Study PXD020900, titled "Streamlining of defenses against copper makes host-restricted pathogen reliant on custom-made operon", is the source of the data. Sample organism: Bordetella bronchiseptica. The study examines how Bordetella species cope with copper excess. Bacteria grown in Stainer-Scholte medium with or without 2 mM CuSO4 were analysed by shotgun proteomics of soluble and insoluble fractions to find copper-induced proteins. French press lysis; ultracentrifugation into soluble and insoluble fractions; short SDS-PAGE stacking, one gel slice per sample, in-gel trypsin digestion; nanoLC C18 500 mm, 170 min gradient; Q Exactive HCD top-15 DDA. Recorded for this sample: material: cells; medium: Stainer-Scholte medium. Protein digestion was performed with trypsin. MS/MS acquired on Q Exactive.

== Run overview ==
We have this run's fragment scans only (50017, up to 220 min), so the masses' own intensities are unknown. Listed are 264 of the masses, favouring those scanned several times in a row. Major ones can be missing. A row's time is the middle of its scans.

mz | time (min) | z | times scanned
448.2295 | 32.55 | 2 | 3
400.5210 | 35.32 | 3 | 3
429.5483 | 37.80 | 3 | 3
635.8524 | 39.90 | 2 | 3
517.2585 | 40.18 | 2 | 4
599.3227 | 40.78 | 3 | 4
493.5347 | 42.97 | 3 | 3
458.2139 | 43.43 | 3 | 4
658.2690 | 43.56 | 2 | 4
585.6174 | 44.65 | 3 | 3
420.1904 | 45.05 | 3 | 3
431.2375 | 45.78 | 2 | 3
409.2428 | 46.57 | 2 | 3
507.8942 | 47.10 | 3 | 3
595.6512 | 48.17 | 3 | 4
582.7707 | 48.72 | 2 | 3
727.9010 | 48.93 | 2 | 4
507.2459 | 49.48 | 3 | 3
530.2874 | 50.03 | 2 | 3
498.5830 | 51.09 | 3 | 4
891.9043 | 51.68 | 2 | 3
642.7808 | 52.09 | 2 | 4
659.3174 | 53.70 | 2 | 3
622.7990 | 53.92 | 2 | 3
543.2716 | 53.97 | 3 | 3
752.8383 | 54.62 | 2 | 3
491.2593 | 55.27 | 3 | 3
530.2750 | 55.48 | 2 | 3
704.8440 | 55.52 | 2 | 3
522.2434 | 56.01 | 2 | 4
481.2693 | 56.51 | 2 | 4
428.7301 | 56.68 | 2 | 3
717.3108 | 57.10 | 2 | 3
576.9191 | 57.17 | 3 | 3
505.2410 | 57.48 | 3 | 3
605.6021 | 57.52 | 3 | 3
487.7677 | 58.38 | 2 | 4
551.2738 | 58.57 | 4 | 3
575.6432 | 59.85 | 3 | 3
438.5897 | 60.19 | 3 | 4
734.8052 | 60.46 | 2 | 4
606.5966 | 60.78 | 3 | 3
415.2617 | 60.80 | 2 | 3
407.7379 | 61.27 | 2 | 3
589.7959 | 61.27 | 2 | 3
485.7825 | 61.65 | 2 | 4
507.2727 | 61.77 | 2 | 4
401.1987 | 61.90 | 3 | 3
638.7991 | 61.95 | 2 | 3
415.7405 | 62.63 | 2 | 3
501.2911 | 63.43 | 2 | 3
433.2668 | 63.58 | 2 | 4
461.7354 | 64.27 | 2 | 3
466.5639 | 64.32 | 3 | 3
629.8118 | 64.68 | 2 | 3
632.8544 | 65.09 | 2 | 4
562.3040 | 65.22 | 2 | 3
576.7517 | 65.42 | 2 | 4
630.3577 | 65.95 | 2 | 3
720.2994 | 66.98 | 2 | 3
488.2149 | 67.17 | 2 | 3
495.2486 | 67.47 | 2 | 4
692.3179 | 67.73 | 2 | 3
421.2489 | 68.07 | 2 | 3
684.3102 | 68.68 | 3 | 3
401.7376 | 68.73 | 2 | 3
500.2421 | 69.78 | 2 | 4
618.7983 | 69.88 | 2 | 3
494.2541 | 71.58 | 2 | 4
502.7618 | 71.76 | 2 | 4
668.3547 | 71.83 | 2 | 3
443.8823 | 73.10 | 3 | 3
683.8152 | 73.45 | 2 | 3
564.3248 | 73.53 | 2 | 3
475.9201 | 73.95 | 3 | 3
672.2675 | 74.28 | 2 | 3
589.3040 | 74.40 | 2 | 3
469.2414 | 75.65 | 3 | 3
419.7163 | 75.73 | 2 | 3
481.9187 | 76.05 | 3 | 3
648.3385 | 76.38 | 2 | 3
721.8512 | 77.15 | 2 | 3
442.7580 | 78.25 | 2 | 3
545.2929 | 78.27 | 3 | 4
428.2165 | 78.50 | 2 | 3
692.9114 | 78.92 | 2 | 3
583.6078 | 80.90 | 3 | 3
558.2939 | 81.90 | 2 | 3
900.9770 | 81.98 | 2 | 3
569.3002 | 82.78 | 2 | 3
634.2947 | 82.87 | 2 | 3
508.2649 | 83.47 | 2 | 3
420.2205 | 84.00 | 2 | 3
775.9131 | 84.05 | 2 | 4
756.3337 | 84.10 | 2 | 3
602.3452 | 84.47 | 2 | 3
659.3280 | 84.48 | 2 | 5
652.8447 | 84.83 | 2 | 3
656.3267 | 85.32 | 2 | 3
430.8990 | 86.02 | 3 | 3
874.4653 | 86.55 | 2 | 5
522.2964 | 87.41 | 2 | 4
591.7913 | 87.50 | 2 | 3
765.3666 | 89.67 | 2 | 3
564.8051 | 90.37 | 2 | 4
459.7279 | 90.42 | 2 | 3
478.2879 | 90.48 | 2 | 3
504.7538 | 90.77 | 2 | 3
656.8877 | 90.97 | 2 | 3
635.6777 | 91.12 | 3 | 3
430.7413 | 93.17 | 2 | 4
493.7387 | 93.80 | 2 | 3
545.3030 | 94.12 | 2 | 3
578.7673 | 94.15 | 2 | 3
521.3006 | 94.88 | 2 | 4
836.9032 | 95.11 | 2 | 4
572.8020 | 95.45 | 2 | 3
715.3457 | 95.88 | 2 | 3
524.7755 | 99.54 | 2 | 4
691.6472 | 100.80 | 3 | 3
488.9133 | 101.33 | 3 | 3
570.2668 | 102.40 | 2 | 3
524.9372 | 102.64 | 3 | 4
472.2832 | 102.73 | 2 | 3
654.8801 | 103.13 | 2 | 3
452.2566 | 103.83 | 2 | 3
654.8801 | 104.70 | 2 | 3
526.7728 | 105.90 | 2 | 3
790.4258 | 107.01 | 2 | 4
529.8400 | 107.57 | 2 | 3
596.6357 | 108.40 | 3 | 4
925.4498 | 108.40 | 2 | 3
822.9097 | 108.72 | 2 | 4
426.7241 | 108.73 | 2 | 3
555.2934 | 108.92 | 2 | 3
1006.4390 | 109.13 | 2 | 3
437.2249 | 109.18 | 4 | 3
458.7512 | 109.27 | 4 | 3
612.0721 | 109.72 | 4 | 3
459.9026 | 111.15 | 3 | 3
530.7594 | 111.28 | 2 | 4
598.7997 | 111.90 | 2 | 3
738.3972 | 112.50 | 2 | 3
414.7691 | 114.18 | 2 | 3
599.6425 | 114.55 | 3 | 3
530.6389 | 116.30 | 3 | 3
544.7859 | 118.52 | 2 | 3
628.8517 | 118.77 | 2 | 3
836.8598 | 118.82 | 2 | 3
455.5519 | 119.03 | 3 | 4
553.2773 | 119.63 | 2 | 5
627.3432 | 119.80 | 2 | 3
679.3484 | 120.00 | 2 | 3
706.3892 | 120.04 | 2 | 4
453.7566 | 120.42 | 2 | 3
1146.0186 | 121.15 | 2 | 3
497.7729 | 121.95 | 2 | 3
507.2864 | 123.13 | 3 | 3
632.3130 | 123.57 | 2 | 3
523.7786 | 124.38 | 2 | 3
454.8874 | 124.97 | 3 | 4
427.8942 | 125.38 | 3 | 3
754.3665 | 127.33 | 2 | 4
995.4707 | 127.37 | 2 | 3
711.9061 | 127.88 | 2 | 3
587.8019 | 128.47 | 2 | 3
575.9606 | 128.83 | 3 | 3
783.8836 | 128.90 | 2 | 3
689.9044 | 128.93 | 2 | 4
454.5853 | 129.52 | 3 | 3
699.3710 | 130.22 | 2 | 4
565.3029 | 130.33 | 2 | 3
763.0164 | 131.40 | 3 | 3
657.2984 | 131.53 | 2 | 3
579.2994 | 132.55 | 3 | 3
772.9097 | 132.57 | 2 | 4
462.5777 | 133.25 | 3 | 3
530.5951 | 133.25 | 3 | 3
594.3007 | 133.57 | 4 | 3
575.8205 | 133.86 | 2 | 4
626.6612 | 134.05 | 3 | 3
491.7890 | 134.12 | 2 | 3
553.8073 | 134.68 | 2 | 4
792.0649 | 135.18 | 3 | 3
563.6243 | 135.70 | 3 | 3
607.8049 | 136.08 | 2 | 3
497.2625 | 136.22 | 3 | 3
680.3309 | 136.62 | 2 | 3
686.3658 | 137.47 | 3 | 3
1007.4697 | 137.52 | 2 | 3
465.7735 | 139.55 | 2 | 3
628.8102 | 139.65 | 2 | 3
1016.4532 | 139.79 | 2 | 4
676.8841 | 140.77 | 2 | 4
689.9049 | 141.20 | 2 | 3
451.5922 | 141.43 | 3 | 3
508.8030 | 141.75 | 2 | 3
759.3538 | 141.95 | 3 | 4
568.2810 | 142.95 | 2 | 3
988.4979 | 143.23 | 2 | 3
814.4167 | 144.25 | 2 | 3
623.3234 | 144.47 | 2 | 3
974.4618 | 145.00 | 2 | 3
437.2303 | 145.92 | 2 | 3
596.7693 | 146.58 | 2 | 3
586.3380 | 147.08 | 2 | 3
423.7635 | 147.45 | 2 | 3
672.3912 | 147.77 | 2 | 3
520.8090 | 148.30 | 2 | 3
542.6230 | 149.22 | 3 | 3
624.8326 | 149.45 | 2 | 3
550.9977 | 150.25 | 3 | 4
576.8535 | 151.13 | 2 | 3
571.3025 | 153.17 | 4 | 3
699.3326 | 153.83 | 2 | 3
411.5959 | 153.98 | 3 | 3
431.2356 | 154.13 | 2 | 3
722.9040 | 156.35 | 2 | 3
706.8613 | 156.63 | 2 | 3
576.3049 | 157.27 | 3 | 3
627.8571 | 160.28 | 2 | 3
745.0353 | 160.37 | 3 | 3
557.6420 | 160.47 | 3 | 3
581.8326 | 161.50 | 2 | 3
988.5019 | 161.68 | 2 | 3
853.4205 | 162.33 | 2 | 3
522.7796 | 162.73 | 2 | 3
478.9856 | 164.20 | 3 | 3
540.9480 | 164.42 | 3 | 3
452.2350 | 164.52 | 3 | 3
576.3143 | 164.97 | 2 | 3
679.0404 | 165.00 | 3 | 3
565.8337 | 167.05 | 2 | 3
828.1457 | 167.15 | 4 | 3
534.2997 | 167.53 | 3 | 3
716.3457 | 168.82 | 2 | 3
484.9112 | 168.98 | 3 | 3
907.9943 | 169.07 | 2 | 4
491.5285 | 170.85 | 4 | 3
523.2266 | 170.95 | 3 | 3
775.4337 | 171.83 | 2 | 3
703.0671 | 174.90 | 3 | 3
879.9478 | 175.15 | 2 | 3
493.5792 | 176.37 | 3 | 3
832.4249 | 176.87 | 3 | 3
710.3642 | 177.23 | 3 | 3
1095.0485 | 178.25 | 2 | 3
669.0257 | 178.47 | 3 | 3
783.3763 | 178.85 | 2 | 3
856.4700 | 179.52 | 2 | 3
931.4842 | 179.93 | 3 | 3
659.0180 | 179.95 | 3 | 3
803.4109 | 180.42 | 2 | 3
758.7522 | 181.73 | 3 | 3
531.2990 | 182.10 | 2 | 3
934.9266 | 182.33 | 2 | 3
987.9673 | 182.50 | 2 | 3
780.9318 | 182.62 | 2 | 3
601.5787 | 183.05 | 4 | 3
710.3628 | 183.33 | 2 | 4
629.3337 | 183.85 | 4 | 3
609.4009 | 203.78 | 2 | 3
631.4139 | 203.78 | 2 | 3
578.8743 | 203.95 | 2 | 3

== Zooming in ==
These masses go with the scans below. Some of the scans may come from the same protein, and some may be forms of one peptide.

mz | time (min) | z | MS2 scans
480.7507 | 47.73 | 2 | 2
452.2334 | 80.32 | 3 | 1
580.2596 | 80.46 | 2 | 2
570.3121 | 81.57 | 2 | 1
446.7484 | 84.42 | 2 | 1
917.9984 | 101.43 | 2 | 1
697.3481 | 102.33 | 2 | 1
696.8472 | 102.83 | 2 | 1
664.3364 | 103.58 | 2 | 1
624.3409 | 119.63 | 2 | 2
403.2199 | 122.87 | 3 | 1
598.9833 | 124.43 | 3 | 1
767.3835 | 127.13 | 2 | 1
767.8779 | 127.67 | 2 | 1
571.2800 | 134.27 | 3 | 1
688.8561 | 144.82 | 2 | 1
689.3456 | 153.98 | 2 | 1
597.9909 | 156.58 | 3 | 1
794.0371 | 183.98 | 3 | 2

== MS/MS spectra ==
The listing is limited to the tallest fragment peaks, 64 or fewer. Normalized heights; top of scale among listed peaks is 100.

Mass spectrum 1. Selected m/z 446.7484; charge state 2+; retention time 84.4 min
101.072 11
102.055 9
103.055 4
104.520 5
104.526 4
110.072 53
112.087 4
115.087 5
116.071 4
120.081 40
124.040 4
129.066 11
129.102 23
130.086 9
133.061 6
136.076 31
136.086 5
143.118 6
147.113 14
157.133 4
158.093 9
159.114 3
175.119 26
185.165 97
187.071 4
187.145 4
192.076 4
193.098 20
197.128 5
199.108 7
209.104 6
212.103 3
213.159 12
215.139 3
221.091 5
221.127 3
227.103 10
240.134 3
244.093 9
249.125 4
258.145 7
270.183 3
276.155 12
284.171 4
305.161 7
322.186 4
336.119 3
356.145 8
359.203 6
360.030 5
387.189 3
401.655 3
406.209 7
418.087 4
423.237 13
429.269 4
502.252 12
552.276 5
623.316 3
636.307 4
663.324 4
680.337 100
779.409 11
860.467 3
Leading candidate: LVGAETFR
ID confidence: 0.99
Lower-ranked matches: none in contention
Protein: L-threonine dehydratase (ilvA, A0A0H3LZM5)
Peaks accounted for: 175.12 [y_1] | 322.19 [y_2] | 423.24 [y_3] | 552.28 [y_4] | 623.32 [y_5] | 680.34 [y_6] | 779.41 [y_7] | 213.16 [b_2] | 270.18 [b_3] | 158.09 [y_1-NH3] | 305.16 [y_2-NH3] | 406.21 [y_3-NH3] | 185.17 [a_2] | 101.07 [internal GA-CO] | 129.07 [internal GA] | 221.13 [internal TF-CO] | 249.13 [internal TF] | 102.06 [imm(E)] | 112.09 [imm(R-NH3)] | 120.08 [imm(F)]

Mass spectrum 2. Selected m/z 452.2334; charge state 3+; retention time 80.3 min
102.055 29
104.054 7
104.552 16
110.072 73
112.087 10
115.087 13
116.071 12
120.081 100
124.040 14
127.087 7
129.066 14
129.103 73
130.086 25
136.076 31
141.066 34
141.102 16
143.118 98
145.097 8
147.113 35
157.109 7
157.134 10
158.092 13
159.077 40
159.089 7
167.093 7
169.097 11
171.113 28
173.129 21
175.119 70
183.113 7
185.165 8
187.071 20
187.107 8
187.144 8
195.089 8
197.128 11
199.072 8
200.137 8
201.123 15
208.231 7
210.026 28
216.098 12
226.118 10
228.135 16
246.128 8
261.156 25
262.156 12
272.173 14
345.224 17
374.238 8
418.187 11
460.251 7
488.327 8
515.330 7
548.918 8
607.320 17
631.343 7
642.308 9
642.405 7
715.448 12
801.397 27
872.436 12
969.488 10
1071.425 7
Leading candidate: AVTNPAGHFDAVR
ID confidence: 0.99
Lower-ranked matches: none in contention
Protein: ABC transporter, substrate-binding protein, family 7 (L490_2247, A0ABR4RF16)
Peaks accounted for: 175.12 [y_1] | 345.22 [y_3] | 460.25 [y_4] | 607.32 [y_5] | 801.40 [y_7] | 872.44 [y_8] | 969.49 [y_9] | 171.11 [b_2] | 157.11 [y_1-H2O] | 158.09 [y_1-NH3] | 143.12 [a_2] | 226.12 [internal PAG] | 110.07 [imm(H)] | 112.09 [imm(R-NH3)] | 120.08 [imm(F)]

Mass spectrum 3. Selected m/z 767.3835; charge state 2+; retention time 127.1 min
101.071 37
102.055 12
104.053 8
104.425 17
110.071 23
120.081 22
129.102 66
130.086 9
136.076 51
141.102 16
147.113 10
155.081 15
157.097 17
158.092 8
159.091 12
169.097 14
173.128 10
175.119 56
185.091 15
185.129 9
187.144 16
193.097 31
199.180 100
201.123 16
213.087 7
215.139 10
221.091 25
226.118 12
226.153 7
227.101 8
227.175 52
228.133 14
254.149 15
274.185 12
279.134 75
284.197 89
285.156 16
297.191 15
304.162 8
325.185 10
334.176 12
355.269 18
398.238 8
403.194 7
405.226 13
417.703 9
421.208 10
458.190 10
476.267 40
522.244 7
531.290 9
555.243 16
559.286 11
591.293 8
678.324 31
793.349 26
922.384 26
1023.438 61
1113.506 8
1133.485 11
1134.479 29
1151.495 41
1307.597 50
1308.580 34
Leading candidate: IIGVQTEDSDAMVR
ID confidence: 0.99
Lower-ranked matches: none in contention
Protein: L-threonine dehydratase (ilvA, A0A0H3LZM5)
Peaks accounted for: 175.12 [y_1] | 274.19 [y_2] | 405.23 [y_3] | 476.27 [y_4] | 591.29 [y_5] | 678.32 [y_6] | 793.35 [y_7] | 922.38 [y_8] | 1023.44 [y_9] | 1151.50 [y_10] | 1307.60 [y_12] | 227.18 [b_2] | 284.20 [b_3] | 158.09 [y_1-NH3] | 1133.49 [y_10-H2O] | 1134.48 [y_10-NH3] | 199.18 [a_2] | 129.10 [internal GV-CO] | 157.10 [internal GV] | 228.13 [internal VQ] | 285.16 [internal GVQ] | 398.24 [internal IGVQ] | 101.07 [imm(Q)] | 102.06 [imm(E)] | 104.05 [imm(M)]

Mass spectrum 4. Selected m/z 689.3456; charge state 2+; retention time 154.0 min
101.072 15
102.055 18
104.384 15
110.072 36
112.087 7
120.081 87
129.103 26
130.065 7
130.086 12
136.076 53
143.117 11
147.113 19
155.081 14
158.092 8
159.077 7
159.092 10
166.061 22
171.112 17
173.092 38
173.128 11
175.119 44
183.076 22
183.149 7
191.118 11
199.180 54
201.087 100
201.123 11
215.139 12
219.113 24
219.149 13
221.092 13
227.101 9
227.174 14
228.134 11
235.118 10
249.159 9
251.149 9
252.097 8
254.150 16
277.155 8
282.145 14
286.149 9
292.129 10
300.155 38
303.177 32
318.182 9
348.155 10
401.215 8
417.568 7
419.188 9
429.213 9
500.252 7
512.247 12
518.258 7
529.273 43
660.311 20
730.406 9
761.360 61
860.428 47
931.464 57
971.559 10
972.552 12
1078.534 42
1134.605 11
Leading candidate: EAVFAVTMPEQR
ID confidence: 0.99
Lower-ranked matches: none in contention
Protein: L-threonine dehydratase (ilvA, A0A0H3LZM5)
Peaks accounted for: 175.12 [y_1] | 303.18 [y_2] | 529.27 [y_4] | 660.31 [y_5] | 761.36 [y_6] | 860.43 [y_7] | 931.46 [y_8] | 1078.53 [y_9] | 201.09 [b_2] | 300.16 [b_3] | 518.26 [b_5] | 158.09 [y_1-NH3] | 286.15 [y_2-NH3] | 512.25 [y_4-NH3] | 183.08 [b_2-H2O] | 282.15 [b_3-H2O] | 429.21 [b_4-H2O] | 500.25 [b_5-H2O] | 102.06 [a_1] | 173.09 [a_2] | 143.12 [internal AV-CO] | 171.11 [internal AV] | 173.13 [internal VT-CO] | 191.12 [internal FA-CO] | 201.12 [internal VT] | 219.11 [internal FA] | 227.10 [internal PE] | 318.18 [internal AVF] | 101.07 [imm(Q)] | 112.09 [imm(R-NH3)] | 120.08 [imm(F)]

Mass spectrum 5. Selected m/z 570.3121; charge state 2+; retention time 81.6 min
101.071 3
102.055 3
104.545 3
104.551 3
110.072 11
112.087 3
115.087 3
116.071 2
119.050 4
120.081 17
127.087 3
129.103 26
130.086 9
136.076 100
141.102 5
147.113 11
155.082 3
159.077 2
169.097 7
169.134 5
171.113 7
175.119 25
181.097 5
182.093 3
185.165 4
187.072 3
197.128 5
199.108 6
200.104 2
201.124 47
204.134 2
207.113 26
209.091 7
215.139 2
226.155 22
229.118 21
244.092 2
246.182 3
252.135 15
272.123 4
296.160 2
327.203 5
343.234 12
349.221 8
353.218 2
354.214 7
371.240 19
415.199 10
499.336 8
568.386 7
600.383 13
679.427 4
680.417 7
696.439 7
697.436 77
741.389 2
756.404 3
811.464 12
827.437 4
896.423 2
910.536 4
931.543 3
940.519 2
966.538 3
Leading candidate: QAIAANPEIGR
ID confidence: 0.90
Lower-ranked matches: none in contention
Protein: Probable D-aminopeptidase (BB3709, A0A0H3LU76)
Peaks accounted for: 175.12 [y_1] | 756.40 [y_7] | 827.44 [y_8] | 940.52 [y_9] | 200.10 [b_2] | 182.09 [b_2-H2O] | 296.16 [b_3-NH3] | 101.07 [a_1] | 102.06 [imm(E)] | 112.09 [imm(R-NH3)]
Looks chimeric with: DLVDGAPKPVK [z=2] - 147.11 [y_1] | 229.12 [b_2] | 246.18 [y_2] | 343.23 [y_3] | 568.39 [y_5] | 696.44 [y_7] | 811.46 [y_8] | 910.54 [y_9]

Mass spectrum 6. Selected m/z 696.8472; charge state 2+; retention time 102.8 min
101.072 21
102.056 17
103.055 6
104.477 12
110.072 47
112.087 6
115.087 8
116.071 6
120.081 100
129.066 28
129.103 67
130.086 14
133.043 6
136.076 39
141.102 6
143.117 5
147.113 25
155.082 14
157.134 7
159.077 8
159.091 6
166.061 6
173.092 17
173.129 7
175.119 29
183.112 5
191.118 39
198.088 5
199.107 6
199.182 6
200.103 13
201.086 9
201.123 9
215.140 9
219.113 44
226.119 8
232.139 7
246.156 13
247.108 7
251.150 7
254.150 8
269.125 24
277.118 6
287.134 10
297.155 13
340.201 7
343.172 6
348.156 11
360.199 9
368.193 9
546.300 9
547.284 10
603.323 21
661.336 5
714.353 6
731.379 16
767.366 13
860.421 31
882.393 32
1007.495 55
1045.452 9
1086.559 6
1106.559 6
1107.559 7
Leading candidate: GAASVFEQGSVGAGR
ID confidence: 0.99
Lower-ranked matches: none in contention
Protein: Probable D-aminopeptidase (BB3709, A0A0H3LU76)
Peaks accounted for: 175.12 [y_1] | 232.14 [y_2] | 360.20 [y_4] | 546.30 [y_6] | 603.32 [y_7] | 731.38 [y_8] | 860.42 [y_9] | 1007.50 [y_10] | 1106.56 [y_11] | 129.07 [b_2] | 200.10 [b_3] | 287.13 [b_4] | 343.17 [y_4-NH3] | 714.35 [y_8-NH3] | 269.13 [b_4-H2O] | 368.19 [b_5-H2O] | 101.07 [a_2] | 102.06 [imm(E)] | 112.09 [imm(R-NH3)] | 120.08 [imm(F)] | 1107.56 [y_11 M+1]

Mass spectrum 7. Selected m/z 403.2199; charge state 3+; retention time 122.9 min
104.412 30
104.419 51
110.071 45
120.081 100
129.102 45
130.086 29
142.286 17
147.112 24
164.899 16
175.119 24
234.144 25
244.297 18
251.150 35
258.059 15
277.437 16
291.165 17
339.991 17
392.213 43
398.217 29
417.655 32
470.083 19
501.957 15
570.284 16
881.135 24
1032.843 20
Leading candidate: IHFAFTVTGSK
ID confidence: 0.99
Lower-ranked matches: none in contention
Protein: OsmC-like protein (L490_0624, A0ABR4RN83)
Peaks accounted for: 147.11 [y_1] | 234.14 [y_2] | 291.17 [y_3] | 392.21 [y_4] | 251.15 [b_2] | 398.22 [b_3] | 129.10 [y_1-H2O] | 130.09 [y_1-NH3] | 110.07 [imm(H)] | 120.08 [imm(F)]

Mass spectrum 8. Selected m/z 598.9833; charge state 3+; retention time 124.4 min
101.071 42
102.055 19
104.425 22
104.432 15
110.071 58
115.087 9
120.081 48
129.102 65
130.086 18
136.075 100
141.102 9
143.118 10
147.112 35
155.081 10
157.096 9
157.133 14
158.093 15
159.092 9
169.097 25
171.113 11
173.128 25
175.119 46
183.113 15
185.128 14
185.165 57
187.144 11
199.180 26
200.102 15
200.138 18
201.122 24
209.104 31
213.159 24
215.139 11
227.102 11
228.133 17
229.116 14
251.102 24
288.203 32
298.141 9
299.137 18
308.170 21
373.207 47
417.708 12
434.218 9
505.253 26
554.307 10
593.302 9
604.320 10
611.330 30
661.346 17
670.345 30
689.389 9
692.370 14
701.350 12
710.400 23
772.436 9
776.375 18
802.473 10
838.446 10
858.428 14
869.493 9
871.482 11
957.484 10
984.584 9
Leading candidate: AHVFVGVQVSTPAEPEK
ID confidence: 0.99
Lower-ranked matches: none in contention
Protein: L-threonine dehydratase (ilvA, A0A0H3LZM5)
Peaks accounted for: 147.11 [y_1] | 373.21 [y_3] | 670.35 [y_6] | 858.43 [y_8] | 957.48 [y_9] | 209.10 [b_2] | 308.17 [b_3] | 554.31 [b_5] | 611.33 [b_6] | 710.40 [b_7] | 838.45 [b_8] | 129.10 [y_1-H2O] | 130.09 [y_1-NH3] | 593.30 [prec-NH3(3+)] | 298.14 [internal PAE] | 101.07 [imm(Q)] | 102.06 [imm(E)] | 110.07 [imm(H)] | 120.08 [imm(F)]

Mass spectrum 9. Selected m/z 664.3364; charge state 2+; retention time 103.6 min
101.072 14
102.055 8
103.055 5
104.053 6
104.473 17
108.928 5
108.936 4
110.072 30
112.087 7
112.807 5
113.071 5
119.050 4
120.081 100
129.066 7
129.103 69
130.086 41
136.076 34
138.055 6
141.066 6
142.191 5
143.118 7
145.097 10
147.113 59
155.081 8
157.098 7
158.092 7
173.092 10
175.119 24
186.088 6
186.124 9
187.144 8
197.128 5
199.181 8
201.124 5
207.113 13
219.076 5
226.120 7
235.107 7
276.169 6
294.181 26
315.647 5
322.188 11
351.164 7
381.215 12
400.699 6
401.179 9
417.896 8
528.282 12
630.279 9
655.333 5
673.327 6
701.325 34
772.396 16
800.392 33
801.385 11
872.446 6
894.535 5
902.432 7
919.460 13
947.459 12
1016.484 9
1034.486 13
Leading candidate: REDTQAVFSFK
ID confidence: 0.99
Lower-ranked matches: none in contention
Protein: L-threonine dehydratase (ilvA, A0A0H3LZM5)
Peaks accounted for: 147.11 [y_1] | 294.18 [y_2] | 381.22 [y_3] | 528.28 [y_4] | 401.18 [b_3] | 630.28 [b_5] | 315.65 [b_5(2+)] | 701.33 [b_6] | 351.16 [b_6(2+)] | 800.39 [b_7] | 400.70 [b_7(2+)] | 947.46 [b_8] | 1034.49 [b_9] | 129.10 [y_1-H2O] | 130.09 [y_1-NH3] | 276.17 [y_2-H2O] | 1016.48 [b_9-H2O] | 673.33 [a_6] | 772.40 [a_7] | 919.46 [a_8] | 655.33 [prec-H2O(2+)] | 207.11 [internal FS-CO] | 235.11 [internal FS] | 101.07 [imm(Q)] | 102.06 [imm(E)] | 112.09 [imm(R-NH3)] | 120.08 [imm(F)]

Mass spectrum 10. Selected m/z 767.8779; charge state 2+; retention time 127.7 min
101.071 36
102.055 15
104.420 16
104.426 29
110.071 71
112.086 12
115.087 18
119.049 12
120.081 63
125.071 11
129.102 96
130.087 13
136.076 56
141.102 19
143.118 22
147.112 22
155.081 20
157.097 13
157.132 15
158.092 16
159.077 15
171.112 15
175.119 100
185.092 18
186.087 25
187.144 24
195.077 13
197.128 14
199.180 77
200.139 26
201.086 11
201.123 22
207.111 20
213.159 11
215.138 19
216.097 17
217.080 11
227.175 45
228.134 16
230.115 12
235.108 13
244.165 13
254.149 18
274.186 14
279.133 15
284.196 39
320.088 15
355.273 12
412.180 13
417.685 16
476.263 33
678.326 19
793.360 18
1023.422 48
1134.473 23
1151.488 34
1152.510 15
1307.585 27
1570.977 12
Leading candidate: IIGVQTEDSDAMVR at M+1
ID confidence: 0.90
Lower-ranked matches: none in contention
Protein: L-threonine dehydratase (ilvA, A0A0H3LZM5)
Peaks accounted for: 175.12 [y_1] | 274.19 [y_2] | 476.26 [y_4] | 678.33 [y_6] | 1151.49 [y_10] | 1307.59 [y_12] | 227.18 [b_2] | 284.20 [b_3] | 158.09 [y_1-NH3] | 1134.47 [y_10-NH3] | 199.18 [a_2] | 101.07 [imm(Q)] | 102.06 [imm(E)] | 112.09 [imm(R-NH3)]

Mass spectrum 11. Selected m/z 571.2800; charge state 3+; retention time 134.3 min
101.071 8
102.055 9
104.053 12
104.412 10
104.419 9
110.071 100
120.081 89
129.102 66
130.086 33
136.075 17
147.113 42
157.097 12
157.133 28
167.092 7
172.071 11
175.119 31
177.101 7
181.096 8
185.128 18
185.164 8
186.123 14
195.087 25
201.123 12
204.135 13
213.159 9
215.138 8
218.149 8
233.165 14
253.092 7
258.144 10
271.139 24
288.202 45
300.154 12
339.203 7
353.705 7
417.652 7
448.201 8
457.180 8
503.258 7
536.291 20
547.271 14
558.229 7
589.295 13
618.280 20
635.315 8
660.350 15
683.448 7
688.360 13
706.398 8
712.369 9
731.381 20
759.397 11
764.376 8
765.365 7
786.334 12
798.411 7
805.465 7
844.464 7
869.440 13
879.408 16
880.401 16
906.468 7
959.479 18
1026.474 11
Leading candidate: HGFDTLDLTHDELAK
ID confidence: 0.95
Lower-ranked matches: none in contention
Protein: L-threonine dehydratase (ilvA, A0A0H3LZM5)
Peaks accounted for: 147.11 [y_1] | 218.15 [y_2] | 712.37 [y_6] | 195.09 [b_2] | 457.18 [b_4] | 558.23 [b_5] | 786.33 [b_7] | 129.10 [y_1-H2O] | 130.09 [y_1-NH3] | 201.12 [y_2-NH3] | 167.09 [a_2] | 102.06 [imm(E)] | 110.07 [imm(H)] | 120.08 [imm(F)]
Looks chimeric with: IREHIGVFAVEGDLR [z=3] - 175.12 [y_1] | 288.20 [y_2] | 536.29 [b_4] | 589.30 [y_5] | 688.36 [y_6] | 706.40 [b_6] | 759.40 [y_7] | 805.47 [b_7] | 906.47 [y_8]

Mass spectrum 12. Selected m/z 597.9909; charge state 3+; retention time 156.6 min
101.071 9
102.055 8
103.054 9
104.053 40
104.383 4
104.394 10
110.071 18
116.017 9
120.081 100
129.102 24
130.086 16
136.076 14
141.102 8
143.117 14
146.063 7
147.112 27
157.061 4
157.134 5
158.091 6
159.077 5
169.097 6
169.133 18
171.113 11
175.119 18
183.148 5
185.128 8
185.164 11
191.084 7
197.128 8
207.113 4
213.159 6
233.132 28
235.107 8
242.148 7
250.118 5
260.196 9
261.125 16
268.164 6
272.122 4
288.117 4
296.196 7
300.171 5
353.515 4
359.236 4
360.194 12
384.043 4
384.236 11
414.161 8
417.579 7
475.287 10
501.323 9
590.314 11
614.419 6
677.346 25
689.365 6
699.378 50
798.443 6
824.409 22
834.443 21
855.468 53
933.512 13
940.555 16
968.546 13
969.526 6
Leading candidate: RVQLSDVGLFSDGTAVK
ID confidence: 0.99
Lower-ranked matches: none in contention
Protein: L-threonine dehydratase (ilvA, A0A0H3LZM5)
Peaks accounted for: 147.11 [y_1] | 475.29 [y_5] | 590.31 [y_6] | 677.35 [y_7] | 824.41 [y_8] | 384.24 [b_3] | 699.38 [b_6] | 798.44 [b_7] | 855.47 [b_8] | 968.55 [b_9] | 129.10 [y_1-H2O] | 130.09 [y_1-NH3] | 120.08 [b_2-NH3(2+)] | 940.56 [a_9] | 272.12 [internal DVG] | 101.07 [imm(Q)]

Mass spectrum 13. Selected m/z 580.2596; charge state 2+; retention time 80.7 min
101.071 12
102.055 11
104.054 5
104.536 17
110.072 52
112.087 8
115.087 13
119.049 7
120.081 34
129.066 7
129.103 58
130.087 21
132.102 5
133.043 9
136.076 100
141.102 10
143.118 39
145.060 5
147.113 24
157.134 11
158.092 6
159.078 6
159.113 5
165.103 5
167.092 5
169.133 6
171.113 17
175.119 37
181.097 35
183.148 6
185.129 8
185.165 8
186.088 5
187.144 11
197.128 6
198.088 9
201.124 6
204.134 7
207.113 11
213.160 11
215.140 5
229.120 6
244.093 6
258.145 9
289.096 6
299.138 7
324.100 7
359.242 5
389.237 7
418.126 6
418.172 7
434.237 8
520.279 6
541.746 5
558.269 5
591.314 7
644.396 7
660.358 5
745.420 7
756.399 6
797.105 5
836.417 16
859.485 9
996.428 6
Leading candidate: YC[Carbamidomethyl]SASAMLEK
ID confidence: 0.99
Lower-ranked matches: none in contention
Protein: OsmC-like protein (L490_0624, A0ABR4RN83)
Peaks accounted for: 147.11 [y_1] | 389.24 [y_3] | 520.28 [y_4] | 591.31 [y_5] | 836.42 [y_8] | 324.10 [b_2] | 129.10 [y_1-H2O] | 130.09 [y_1-NH3] | 258.15 [y_2-H2O] | 102.06 [imm(E)] | 104.05 [imm(M)] | 133.04 [imm(C(cam))] | 136.08 [imm(Y)]

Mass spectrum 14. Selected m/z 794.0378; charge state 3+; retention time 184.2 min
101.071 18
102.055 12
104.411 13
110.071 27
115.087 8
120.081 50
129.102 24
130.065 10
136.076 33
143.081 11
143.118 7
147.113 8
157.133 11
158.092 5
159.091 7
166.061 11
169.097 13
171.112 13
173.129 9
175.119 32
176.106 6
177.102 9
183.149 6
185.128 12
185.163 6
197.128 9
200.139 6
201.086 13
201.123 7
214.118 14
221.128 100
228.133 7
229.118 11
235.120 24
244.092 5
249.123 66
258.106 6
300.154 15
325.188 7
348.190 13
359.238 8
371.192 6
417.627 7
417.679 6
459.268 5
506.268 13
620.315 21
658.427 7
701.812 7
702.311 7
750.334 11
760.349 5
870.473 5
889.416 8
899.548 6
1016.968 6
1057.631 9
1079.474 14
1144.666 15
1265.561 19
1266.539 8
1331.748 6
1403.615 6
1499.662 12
Leading candidate: TFVAELGYPHWNETDNPAYR
ID confidence: 0.90
Lower-ranked matches: none in contention
Protein: L-threonine dehydratase (ilvA, A0A0H3LZM5)
Peaks accounted for: 175.12 [y_1] | 506.27 [y_4] | 620.32 [y_5] | 1079.47 [y_9] | 1265.56 [y_10] | 701.81 [y_11(2+)] | 1499.66 [y_12] | 750.33 [y_12(2+)] | 1016.97 [y_17(2+)] | 249.12 [b_2] | 348.19 [b_3] | 158.09 [y_1-NH3] | 221.13 [a_2] | 143.12 [internal VA-CO] | 169.10 [internal PA] | 171.11 [internal VA] | 201.09 [internal AE] | 235.12 [internal PH] | 244.09 [internal NE] | 300.15 [internal VAE] | 371.19 [internal AELG] | 102.06 [imm(E)] | 110.07 [imm(H)] | 120.08 [imm(F)] | 136.08 [imm(Y)] | 159.09 [imm(W)] | 702.31 [y_11(2+) M+1]

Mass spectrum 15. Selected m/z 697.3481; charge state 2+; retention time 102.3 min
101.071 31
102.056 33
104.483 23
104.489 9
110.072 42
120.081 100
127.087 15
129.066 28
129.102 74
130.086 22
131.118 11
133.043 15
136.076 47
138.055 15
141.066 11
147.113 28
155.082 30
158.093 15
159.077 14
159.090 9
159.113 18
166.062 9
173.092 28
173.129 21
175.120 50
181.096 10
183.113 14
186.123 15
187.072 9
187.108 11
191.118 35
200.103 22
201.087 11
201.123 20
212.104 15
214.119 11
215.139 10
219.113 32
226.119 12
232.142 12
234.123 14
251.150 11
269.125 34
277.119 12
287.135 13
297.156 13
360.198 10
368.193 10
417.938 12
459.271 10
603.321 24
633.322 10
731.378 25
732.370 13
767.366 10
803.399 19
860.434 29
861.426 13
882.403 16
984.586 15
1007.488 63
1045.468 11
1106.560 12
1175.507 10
Leading candidate: GAASVFEQGSVGAGR at M+1
ID confidence: 0.99
Lower-ranked matches: none in contention
Protein: Probable D-aminopeptidase (BB3709, A0A0H3LU76)
Peaks accounted for: 175.12 [y_1] | 232.14 [y_2] | 360.20 [y_4] | 459.27 [y_5] | 603.32 [y_7] | 731.38 [y_8] | 860.43 [y_9] | 1007.49 [y_10] | 1106.56 [y_11] | 129.07 [b_2] | 200.10 [b_3] | 287.14 [b_4] | 158.09 [y_1-NH3] | 269.13 [b_4-H2O] | 368.19 [b_5-H2O] | 101.07 [a_2] | 102.06 [imm(E)] | 120.08 [imm(F)]

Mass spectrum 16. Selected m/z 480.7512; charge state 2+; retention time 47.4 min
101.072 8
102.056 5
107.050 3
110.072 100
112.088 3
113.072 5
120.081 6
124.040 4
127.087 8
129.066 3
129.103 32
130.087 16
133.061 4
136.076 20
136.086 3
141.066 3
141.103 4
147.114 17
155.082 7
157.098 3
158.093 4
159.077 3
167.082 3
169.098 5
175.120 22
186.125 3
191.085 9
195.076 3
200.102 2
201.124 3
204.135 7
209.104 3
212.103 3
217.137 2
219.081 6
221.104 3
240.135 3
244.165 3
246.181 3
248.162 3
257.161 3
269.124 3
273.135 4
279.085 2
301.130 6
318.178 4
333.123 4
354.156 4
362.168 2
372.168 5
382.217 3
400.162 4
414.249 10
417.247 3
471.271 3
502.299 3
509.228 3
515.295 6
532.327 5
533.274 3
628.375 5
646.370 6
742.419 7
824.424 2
Leading candidate: M[Oxidation]ANLTPAAR
ID confidence: 0.99
Lower-ranked matches: none in contention
Protein: L-threonine dehydratase (ilvA, A0A0H3LZM5)
Peaks accounted for: 175.12 [y_1] | 414.25 [y_4] | 515.30 [y_5] | 628.38 [y_6] | 742.42 [y_7] | 219.08 [b_2] | 333.12 [b_3] | 158.09 [y_1-NH3] | 155.08 [b_2-CH4SO] | 269.12 [b_3-CH4SO] | 191.09 [a_2] | 112.09 [imm(R-NH3)]

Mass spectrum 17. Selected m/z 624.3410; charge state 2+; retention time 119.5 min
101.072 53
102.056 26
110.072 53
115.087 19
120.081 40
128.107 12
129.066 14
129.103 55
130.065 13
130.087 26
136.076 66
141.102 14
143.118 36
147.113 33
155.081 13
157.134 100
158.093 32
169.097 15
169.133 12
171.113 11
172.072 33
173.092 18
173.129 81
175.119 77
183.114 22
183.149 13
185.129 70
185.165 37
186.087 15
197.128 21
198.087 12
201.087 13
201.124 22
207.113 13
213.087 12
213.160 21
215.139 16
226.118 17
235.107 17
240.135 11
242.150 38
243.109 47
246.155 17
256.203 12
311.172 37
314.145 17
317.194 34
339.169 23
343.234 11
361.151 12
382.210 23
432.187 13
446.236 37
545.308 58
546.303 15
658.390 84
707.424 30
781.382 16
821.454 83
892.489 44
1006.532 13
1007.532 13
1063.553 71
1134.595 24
Leading candidate: LAGNAYLVEAAR
ID confidence: 0.99
Lower-ranked matches: none in contention
Protein: Acyl-coenzyme A dehydrogenase (L490_3918, A0ABR4RA56)
Peaks accounted for: 175.12 [y_1] | 246.16 [y_2] | 317.19 [y_3] | 446.24 [y_4] | 545.31 [y_5] | 658.39 [y_6] | 821.45 [y_7] | 892.49 [y_8] | 1006.53 [y_9] | 1063.55 [y_10] | 1134.60 [y_11] | 185.13 [b_2] | 242.15 [b_3] | 158.09 [y_1-NH3] | 339.17 [b_4-NH3] | 157.13 [a_2] | 101.07 [internal AG-CO] | 129.07 [internal AG] | 172.07 [internal GN] | 173.09 [internal EA-CO] | 185.17 [internal LV-CO] | 186.09 [internal NA] | 201.09 [internal EA] | 207.11 [internal AY-CO] | 213.16 [internal LV] | 235.11 [internal AY] | 243.11 [internal AGN] | 314.15 [internal AGNA] | 102.06 [imm(E)] | 136.08 [imm(Y)] | 1007.53 [y_9 M+1]

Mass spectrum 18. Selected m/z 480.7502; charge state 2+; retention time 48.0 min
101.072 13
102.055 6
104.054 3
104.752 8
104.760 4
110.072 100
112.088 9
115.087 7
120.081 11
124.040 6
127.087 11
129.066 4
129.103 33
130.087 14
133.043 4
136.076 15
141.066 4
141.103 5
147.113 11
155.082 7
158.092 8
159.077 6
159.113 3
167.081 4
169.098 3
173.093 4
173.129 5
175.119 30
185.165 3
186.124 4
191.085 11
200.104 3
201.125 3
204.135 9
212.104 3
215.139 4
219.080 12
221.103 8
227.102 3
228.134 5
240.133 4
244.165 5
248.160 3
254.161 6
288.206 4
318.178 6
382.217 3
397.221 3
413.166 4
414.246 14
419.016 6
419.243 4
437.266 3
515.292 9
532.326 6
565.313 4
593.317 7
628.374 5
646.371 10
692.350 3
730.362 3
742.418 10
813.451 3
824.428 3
The same precursor as scan 16. Shared peaks include scan 16's b_2, y_1, y_4, y_5, y_6 and y_7.
Leading candidate: M[Oxidation]ANLTPAAR
ID confidence: 0.99
Lower-ranked matches: none in contention
Protein: L-threonine dehydratase (ilvA, A0A0H3LZM5)
Peaks accounted for: 175.12 [y_1] | 414.25 [y_4] | 515.29 [y_5] | 628.37 [y_6] | 742.42 [y_7] | 813.45 [y_8] | 219.08 [b_2] | 158.09 [y_1-NH3] | 397.22 [y_4-NH3] | 155.08 [b_2-CH4SO] | 191.09 [a_2] | 240.13 [internal PAA] | 104.05 [imm(M)] | 112.09 [imm(R-NH3)]

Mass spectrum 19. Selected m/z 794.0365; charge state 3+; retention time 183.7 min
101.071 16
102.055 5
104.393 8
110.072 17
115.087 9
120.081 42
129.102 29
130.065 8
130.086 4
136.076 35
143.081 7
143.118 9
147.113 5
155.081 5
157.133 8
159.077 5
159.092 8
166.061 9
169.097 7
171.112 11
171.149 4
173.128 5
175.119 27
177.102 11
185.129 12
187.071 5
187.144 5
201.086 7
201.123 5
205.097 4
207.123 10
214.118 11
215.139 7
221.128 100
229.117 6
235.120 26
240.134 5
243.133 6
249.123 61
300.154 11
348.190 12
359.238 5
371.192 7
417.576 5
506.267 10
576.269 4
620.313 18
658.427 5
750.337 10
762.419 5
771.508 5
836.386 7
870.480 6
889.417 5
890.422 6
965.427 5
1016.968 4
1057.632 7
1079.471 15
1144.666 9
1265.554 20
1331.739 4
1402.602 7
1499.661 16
The same precursor as scan 14. The peaks in common include scan 14's y_1, y_4, y_5, y_9, y_10, y_12, y_12(2+) and y_17(2+).
Leading candidate: TFVAELGYPHWNETDNPAYR
ID confidence: 0.99
Lower-ranked matches: none in contention
Protein: L-threonine dehydratase (ilvA, A0A0H3LZM5)
Peaks accounted for: 175.12 [y_1] | 506.27 [y_4] | 620.31 [y_5] | 836.39 [y_7] | 965.43 [y_8] | 1079.47 [y_9] | 1265.55 [y_10] | 1402.60 [y_11] | 1499.66 [y_12] | 750.34 [y_12(2+)] | 1016.97 [y_17(2+)] | 249.12 [b_2] | 348.19 [b_3] | 221.13 [a_2] | 143.12 [internal VA-CO] | 169.10 [internal PA] | 171.11 [internal VA] | 201.09 [internal AE] | 207.12 [internal PH-CO] | 215.14 [internal EL-CO] | 235.12 [internal PH] | 243.13 [internal EL] | 300.15 [internal VAE] | 371.19 [internal AELG] | 102.06 [imm(E)] | 110.07 [imm(H)] | 120.08 [imm(F)] | 136.08 [imm(Y)] | 159.09 [imm(W)]

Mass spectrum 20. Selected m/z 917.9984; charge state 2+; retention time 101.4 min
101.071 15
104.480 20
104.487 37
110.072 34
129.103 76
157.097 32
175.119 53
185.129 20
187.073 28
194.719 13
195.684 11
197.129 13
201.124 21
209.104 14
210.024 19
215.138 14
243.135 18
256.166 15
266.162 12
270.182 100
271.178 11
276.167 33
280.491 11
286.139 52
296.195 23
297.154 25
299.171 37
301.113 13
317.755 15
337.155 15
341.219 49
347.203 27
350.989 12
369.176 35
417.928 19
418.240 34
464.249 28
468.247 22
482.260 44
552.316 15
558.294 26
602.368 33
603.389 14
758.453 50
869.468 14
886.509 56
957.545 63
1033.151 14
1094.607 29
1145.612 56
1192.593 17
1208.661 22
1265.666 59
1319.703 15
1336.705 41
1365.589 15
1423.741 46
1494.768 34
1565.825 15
Leading candidate: GVIAASAGNHAQGVALAATR
ID confidence: 0.99
Lower-ranked matches: none in contention
Protein: L-threonine dehydratase (ilvA, A0A0H3LZM5)
Peaks accounted for: 175.12 [y_1] | 276.17 [y_2] | 347.20 [y_3] | 418.24 [y_4] | 602.37 [y_6] | 758.45 [y_8] | 886.51 [y_9] | 957.55 [y_10] | 1094.61 [y_11] | 1208.66 [y_12] | 1265.67 [y_13] | 1336.71 [y_14] | 1423.74 [y_15] | 1494.77 [y_16] | 1565.83 [y_17] | 157.10 [b_2] | 270.18 [b_3] | 341.22 [b_4] | 552.32 [b_7-H2O] | 129.10 [a_2] | 185.13 [internal IA] | 209.10 [internal HA] | 256.17 [internal IAA] | 101.07 [imm(Q)] | 110.07 [imm(H)]

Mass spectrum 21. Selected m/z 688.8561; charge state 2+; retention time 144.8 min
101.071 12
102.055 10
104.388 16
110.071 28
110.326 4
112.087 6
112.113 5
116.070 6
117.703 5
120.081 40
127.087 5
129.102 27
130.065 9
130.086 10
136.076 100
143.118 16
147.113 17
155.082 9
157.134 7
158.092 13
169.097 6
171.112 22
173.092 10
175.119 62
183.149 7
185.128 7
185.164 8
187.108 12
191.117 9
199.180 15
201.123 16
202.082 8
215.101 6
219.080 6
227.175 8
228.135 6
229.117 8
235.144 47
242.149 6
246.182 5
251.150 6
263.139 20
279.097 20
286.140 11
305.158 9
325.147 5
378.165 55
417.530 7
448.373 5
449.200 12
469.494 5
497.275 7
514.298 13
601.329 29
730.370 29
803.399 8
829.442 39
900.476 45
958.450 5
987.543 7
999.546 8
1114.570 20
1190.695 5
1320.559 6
Leading candidate: VYDVAVESPLER
ID confidence: 0.99
Lower-ranked matches: none in contention
Protein: L-threonine dehydratase (ilvA, A0A0H3LZM5)
Peaks accounted for: 175.12 [y_1] | 514.30 [y_4] | 601.33 [y_5] | 730.37 [y_6] | 829.44 [y_7] | 900.48 [y_8] | 999.55 [y_9] | 1114.57 [y_10] | 263.14 [b_2] | 378.17 [b_3] | 158.09 [y_1-NH3] | 497.28 [y_4-NH3] | 235.14 [a_2] | 143.12 [internal VA-CO] | 171.11 [internal VA] | 187.11 [internal DV-CO] | 201.12 [internal VE-CO] | 215.10 [internal DV] | 229.12 [internal VE] | 279.10 [internal YD] | 286.14 [internal DVA] | 449.20 [internal YDVA] | 102.06 [imm(E)] | 112.09 [imm(R-NH3)] | 136.08 [imm(Y)]

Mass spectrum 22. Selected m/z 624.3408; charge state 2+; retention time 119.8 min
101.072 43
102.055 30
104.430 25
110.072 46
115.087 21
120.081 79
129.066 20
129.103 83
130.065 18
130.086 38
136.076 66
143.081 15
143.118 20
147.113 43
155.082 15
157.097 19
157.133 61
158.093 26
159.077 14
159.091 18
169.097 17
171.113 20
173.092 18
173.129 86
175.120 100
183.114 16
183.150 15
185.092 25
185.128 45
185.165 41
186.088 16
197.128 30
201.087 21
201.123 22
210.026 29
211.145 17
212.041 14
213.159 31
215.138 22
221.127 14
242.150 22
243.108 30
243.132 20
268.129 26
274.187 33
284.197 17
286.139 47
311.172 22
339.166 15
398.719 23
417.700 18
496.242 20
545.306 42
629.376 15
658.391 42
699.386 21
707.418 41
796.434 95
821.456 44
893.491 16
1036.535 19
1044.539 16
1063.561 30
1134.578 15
The same precursor as scan 17 and at about the same time. The peaks in common include scan 17's b_2, b_3, y_1, y_5, y_6, y_7, y_10 and y_11.
Leading candidate: LAGNAYLVEAAR
ID confidence: 0.99
Lower-ranked matches: none in contention
Protein: Acyl-coenzyme A dehydrogenase (L490_3918, A0ABR4RA56)
Peaks accounted for: 175.12 [y_1] | 545.31 [y_5] | 658.39 [y_6] | 821.46 [y_7] | 1063.56 [y_10] | 1134.58 [y_11] | 185.13 [b_2] | 242.15 [b_3] | 158.09 [y_1-NH3] | 339.17 [b_4-NH3] | 157.13 [a_2] | 243.11 [internal AGN] | 102.06 [imm(E)] | 136.08 [imm(Y)]

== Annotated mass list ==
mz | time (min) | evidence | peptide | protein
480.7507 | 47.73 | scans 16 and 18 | M[Oxidation]ANLTPAAR | ilvA
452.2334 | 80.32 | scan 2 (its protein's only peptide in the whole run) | AVTNPAGHFDAVR | ABC transporter, substrate-binding protein, family 7 (A0ABR4RF16) (rests on one peptide)
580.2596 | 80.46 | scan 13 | YC[Carbamidomethyl]SASAMLEK | OsmC-like protein (A0ABR4RN83)
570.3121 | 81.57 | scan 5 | QAIAANPEIGR | Probable D-aminopeptidase (A0A0H3LU76)
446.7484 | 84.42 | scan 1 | LVGAETFR | ilvA
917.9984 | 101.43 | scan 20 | GVIAASAGNHAQGVALAATR | ilvA
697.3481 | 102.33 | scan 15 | GAASVFEQGSVGAGR at M+1 | Probable D-aminopeptidase (A0A0H3LU76)
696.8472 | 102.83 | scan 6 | GAASVFEQGSVGAGR | Probable D-aminopeptidase (A0A0H3LU76)
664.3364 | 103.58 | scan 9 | REDTQAVFSFK | ilvA
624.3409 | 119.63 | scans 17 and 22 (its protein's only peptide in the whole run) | LAGNAYLVEAAR | Acyl-coenzyme A dehydrogenase (A0ABR4RA56) (rests on one peptide)
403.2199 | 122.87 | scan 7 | IHFAFTVTGSK | OsmC-like protein (A0ABR4RN83)
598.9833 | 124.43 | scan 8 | AHVFVGVQVSTPAEPEK | ilvA
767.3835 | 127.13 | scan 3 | IIGVQTEDSDAMVR | ilvA
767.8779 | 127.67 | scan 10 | IIGVQTEDSDAMVR at M+1 | ilvA
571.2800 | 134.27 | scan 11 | HGFDTLDLTHDELAK | ilvA
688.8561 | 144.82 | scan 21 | VYDVAVESPLER | ilvA
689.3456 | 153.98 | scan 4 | EAVFAVTMPEQR | ilvA
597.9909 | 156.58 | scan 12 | RVQLSDVGLFSDGTAVK | ilvA
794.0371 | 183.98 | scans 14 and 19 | TFVAELGYPHWNETDNPAYR | ilvA

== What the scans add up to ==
- Scans 1, 3, 4, 8, 9, 10, 11, 12, 14, 16, 18, 19, 20 and 21: 11 peptides of L-threonine dehydratase (ilvA, A0A0H3LZM5). These scans cover residues 14-25, 41-51, 59-67, 70-89, 199-212, 219-243, 328-339, 367-383, 391-405 and 480-499 of its 502 residues.
- Scans 5, 6 and 15: 2 peptides of Probable D-aminopeptidase (BB3709, A0A0H3LU76). These scans cover residues 130-140 and 176-190 of its 382 residues.
- Scans 7 and 13: 2 peptides of OsmC-like protein (L490_0624, A0ABR4RN83). These scans cover residues 91-101 and 118-127 of its 143 residues.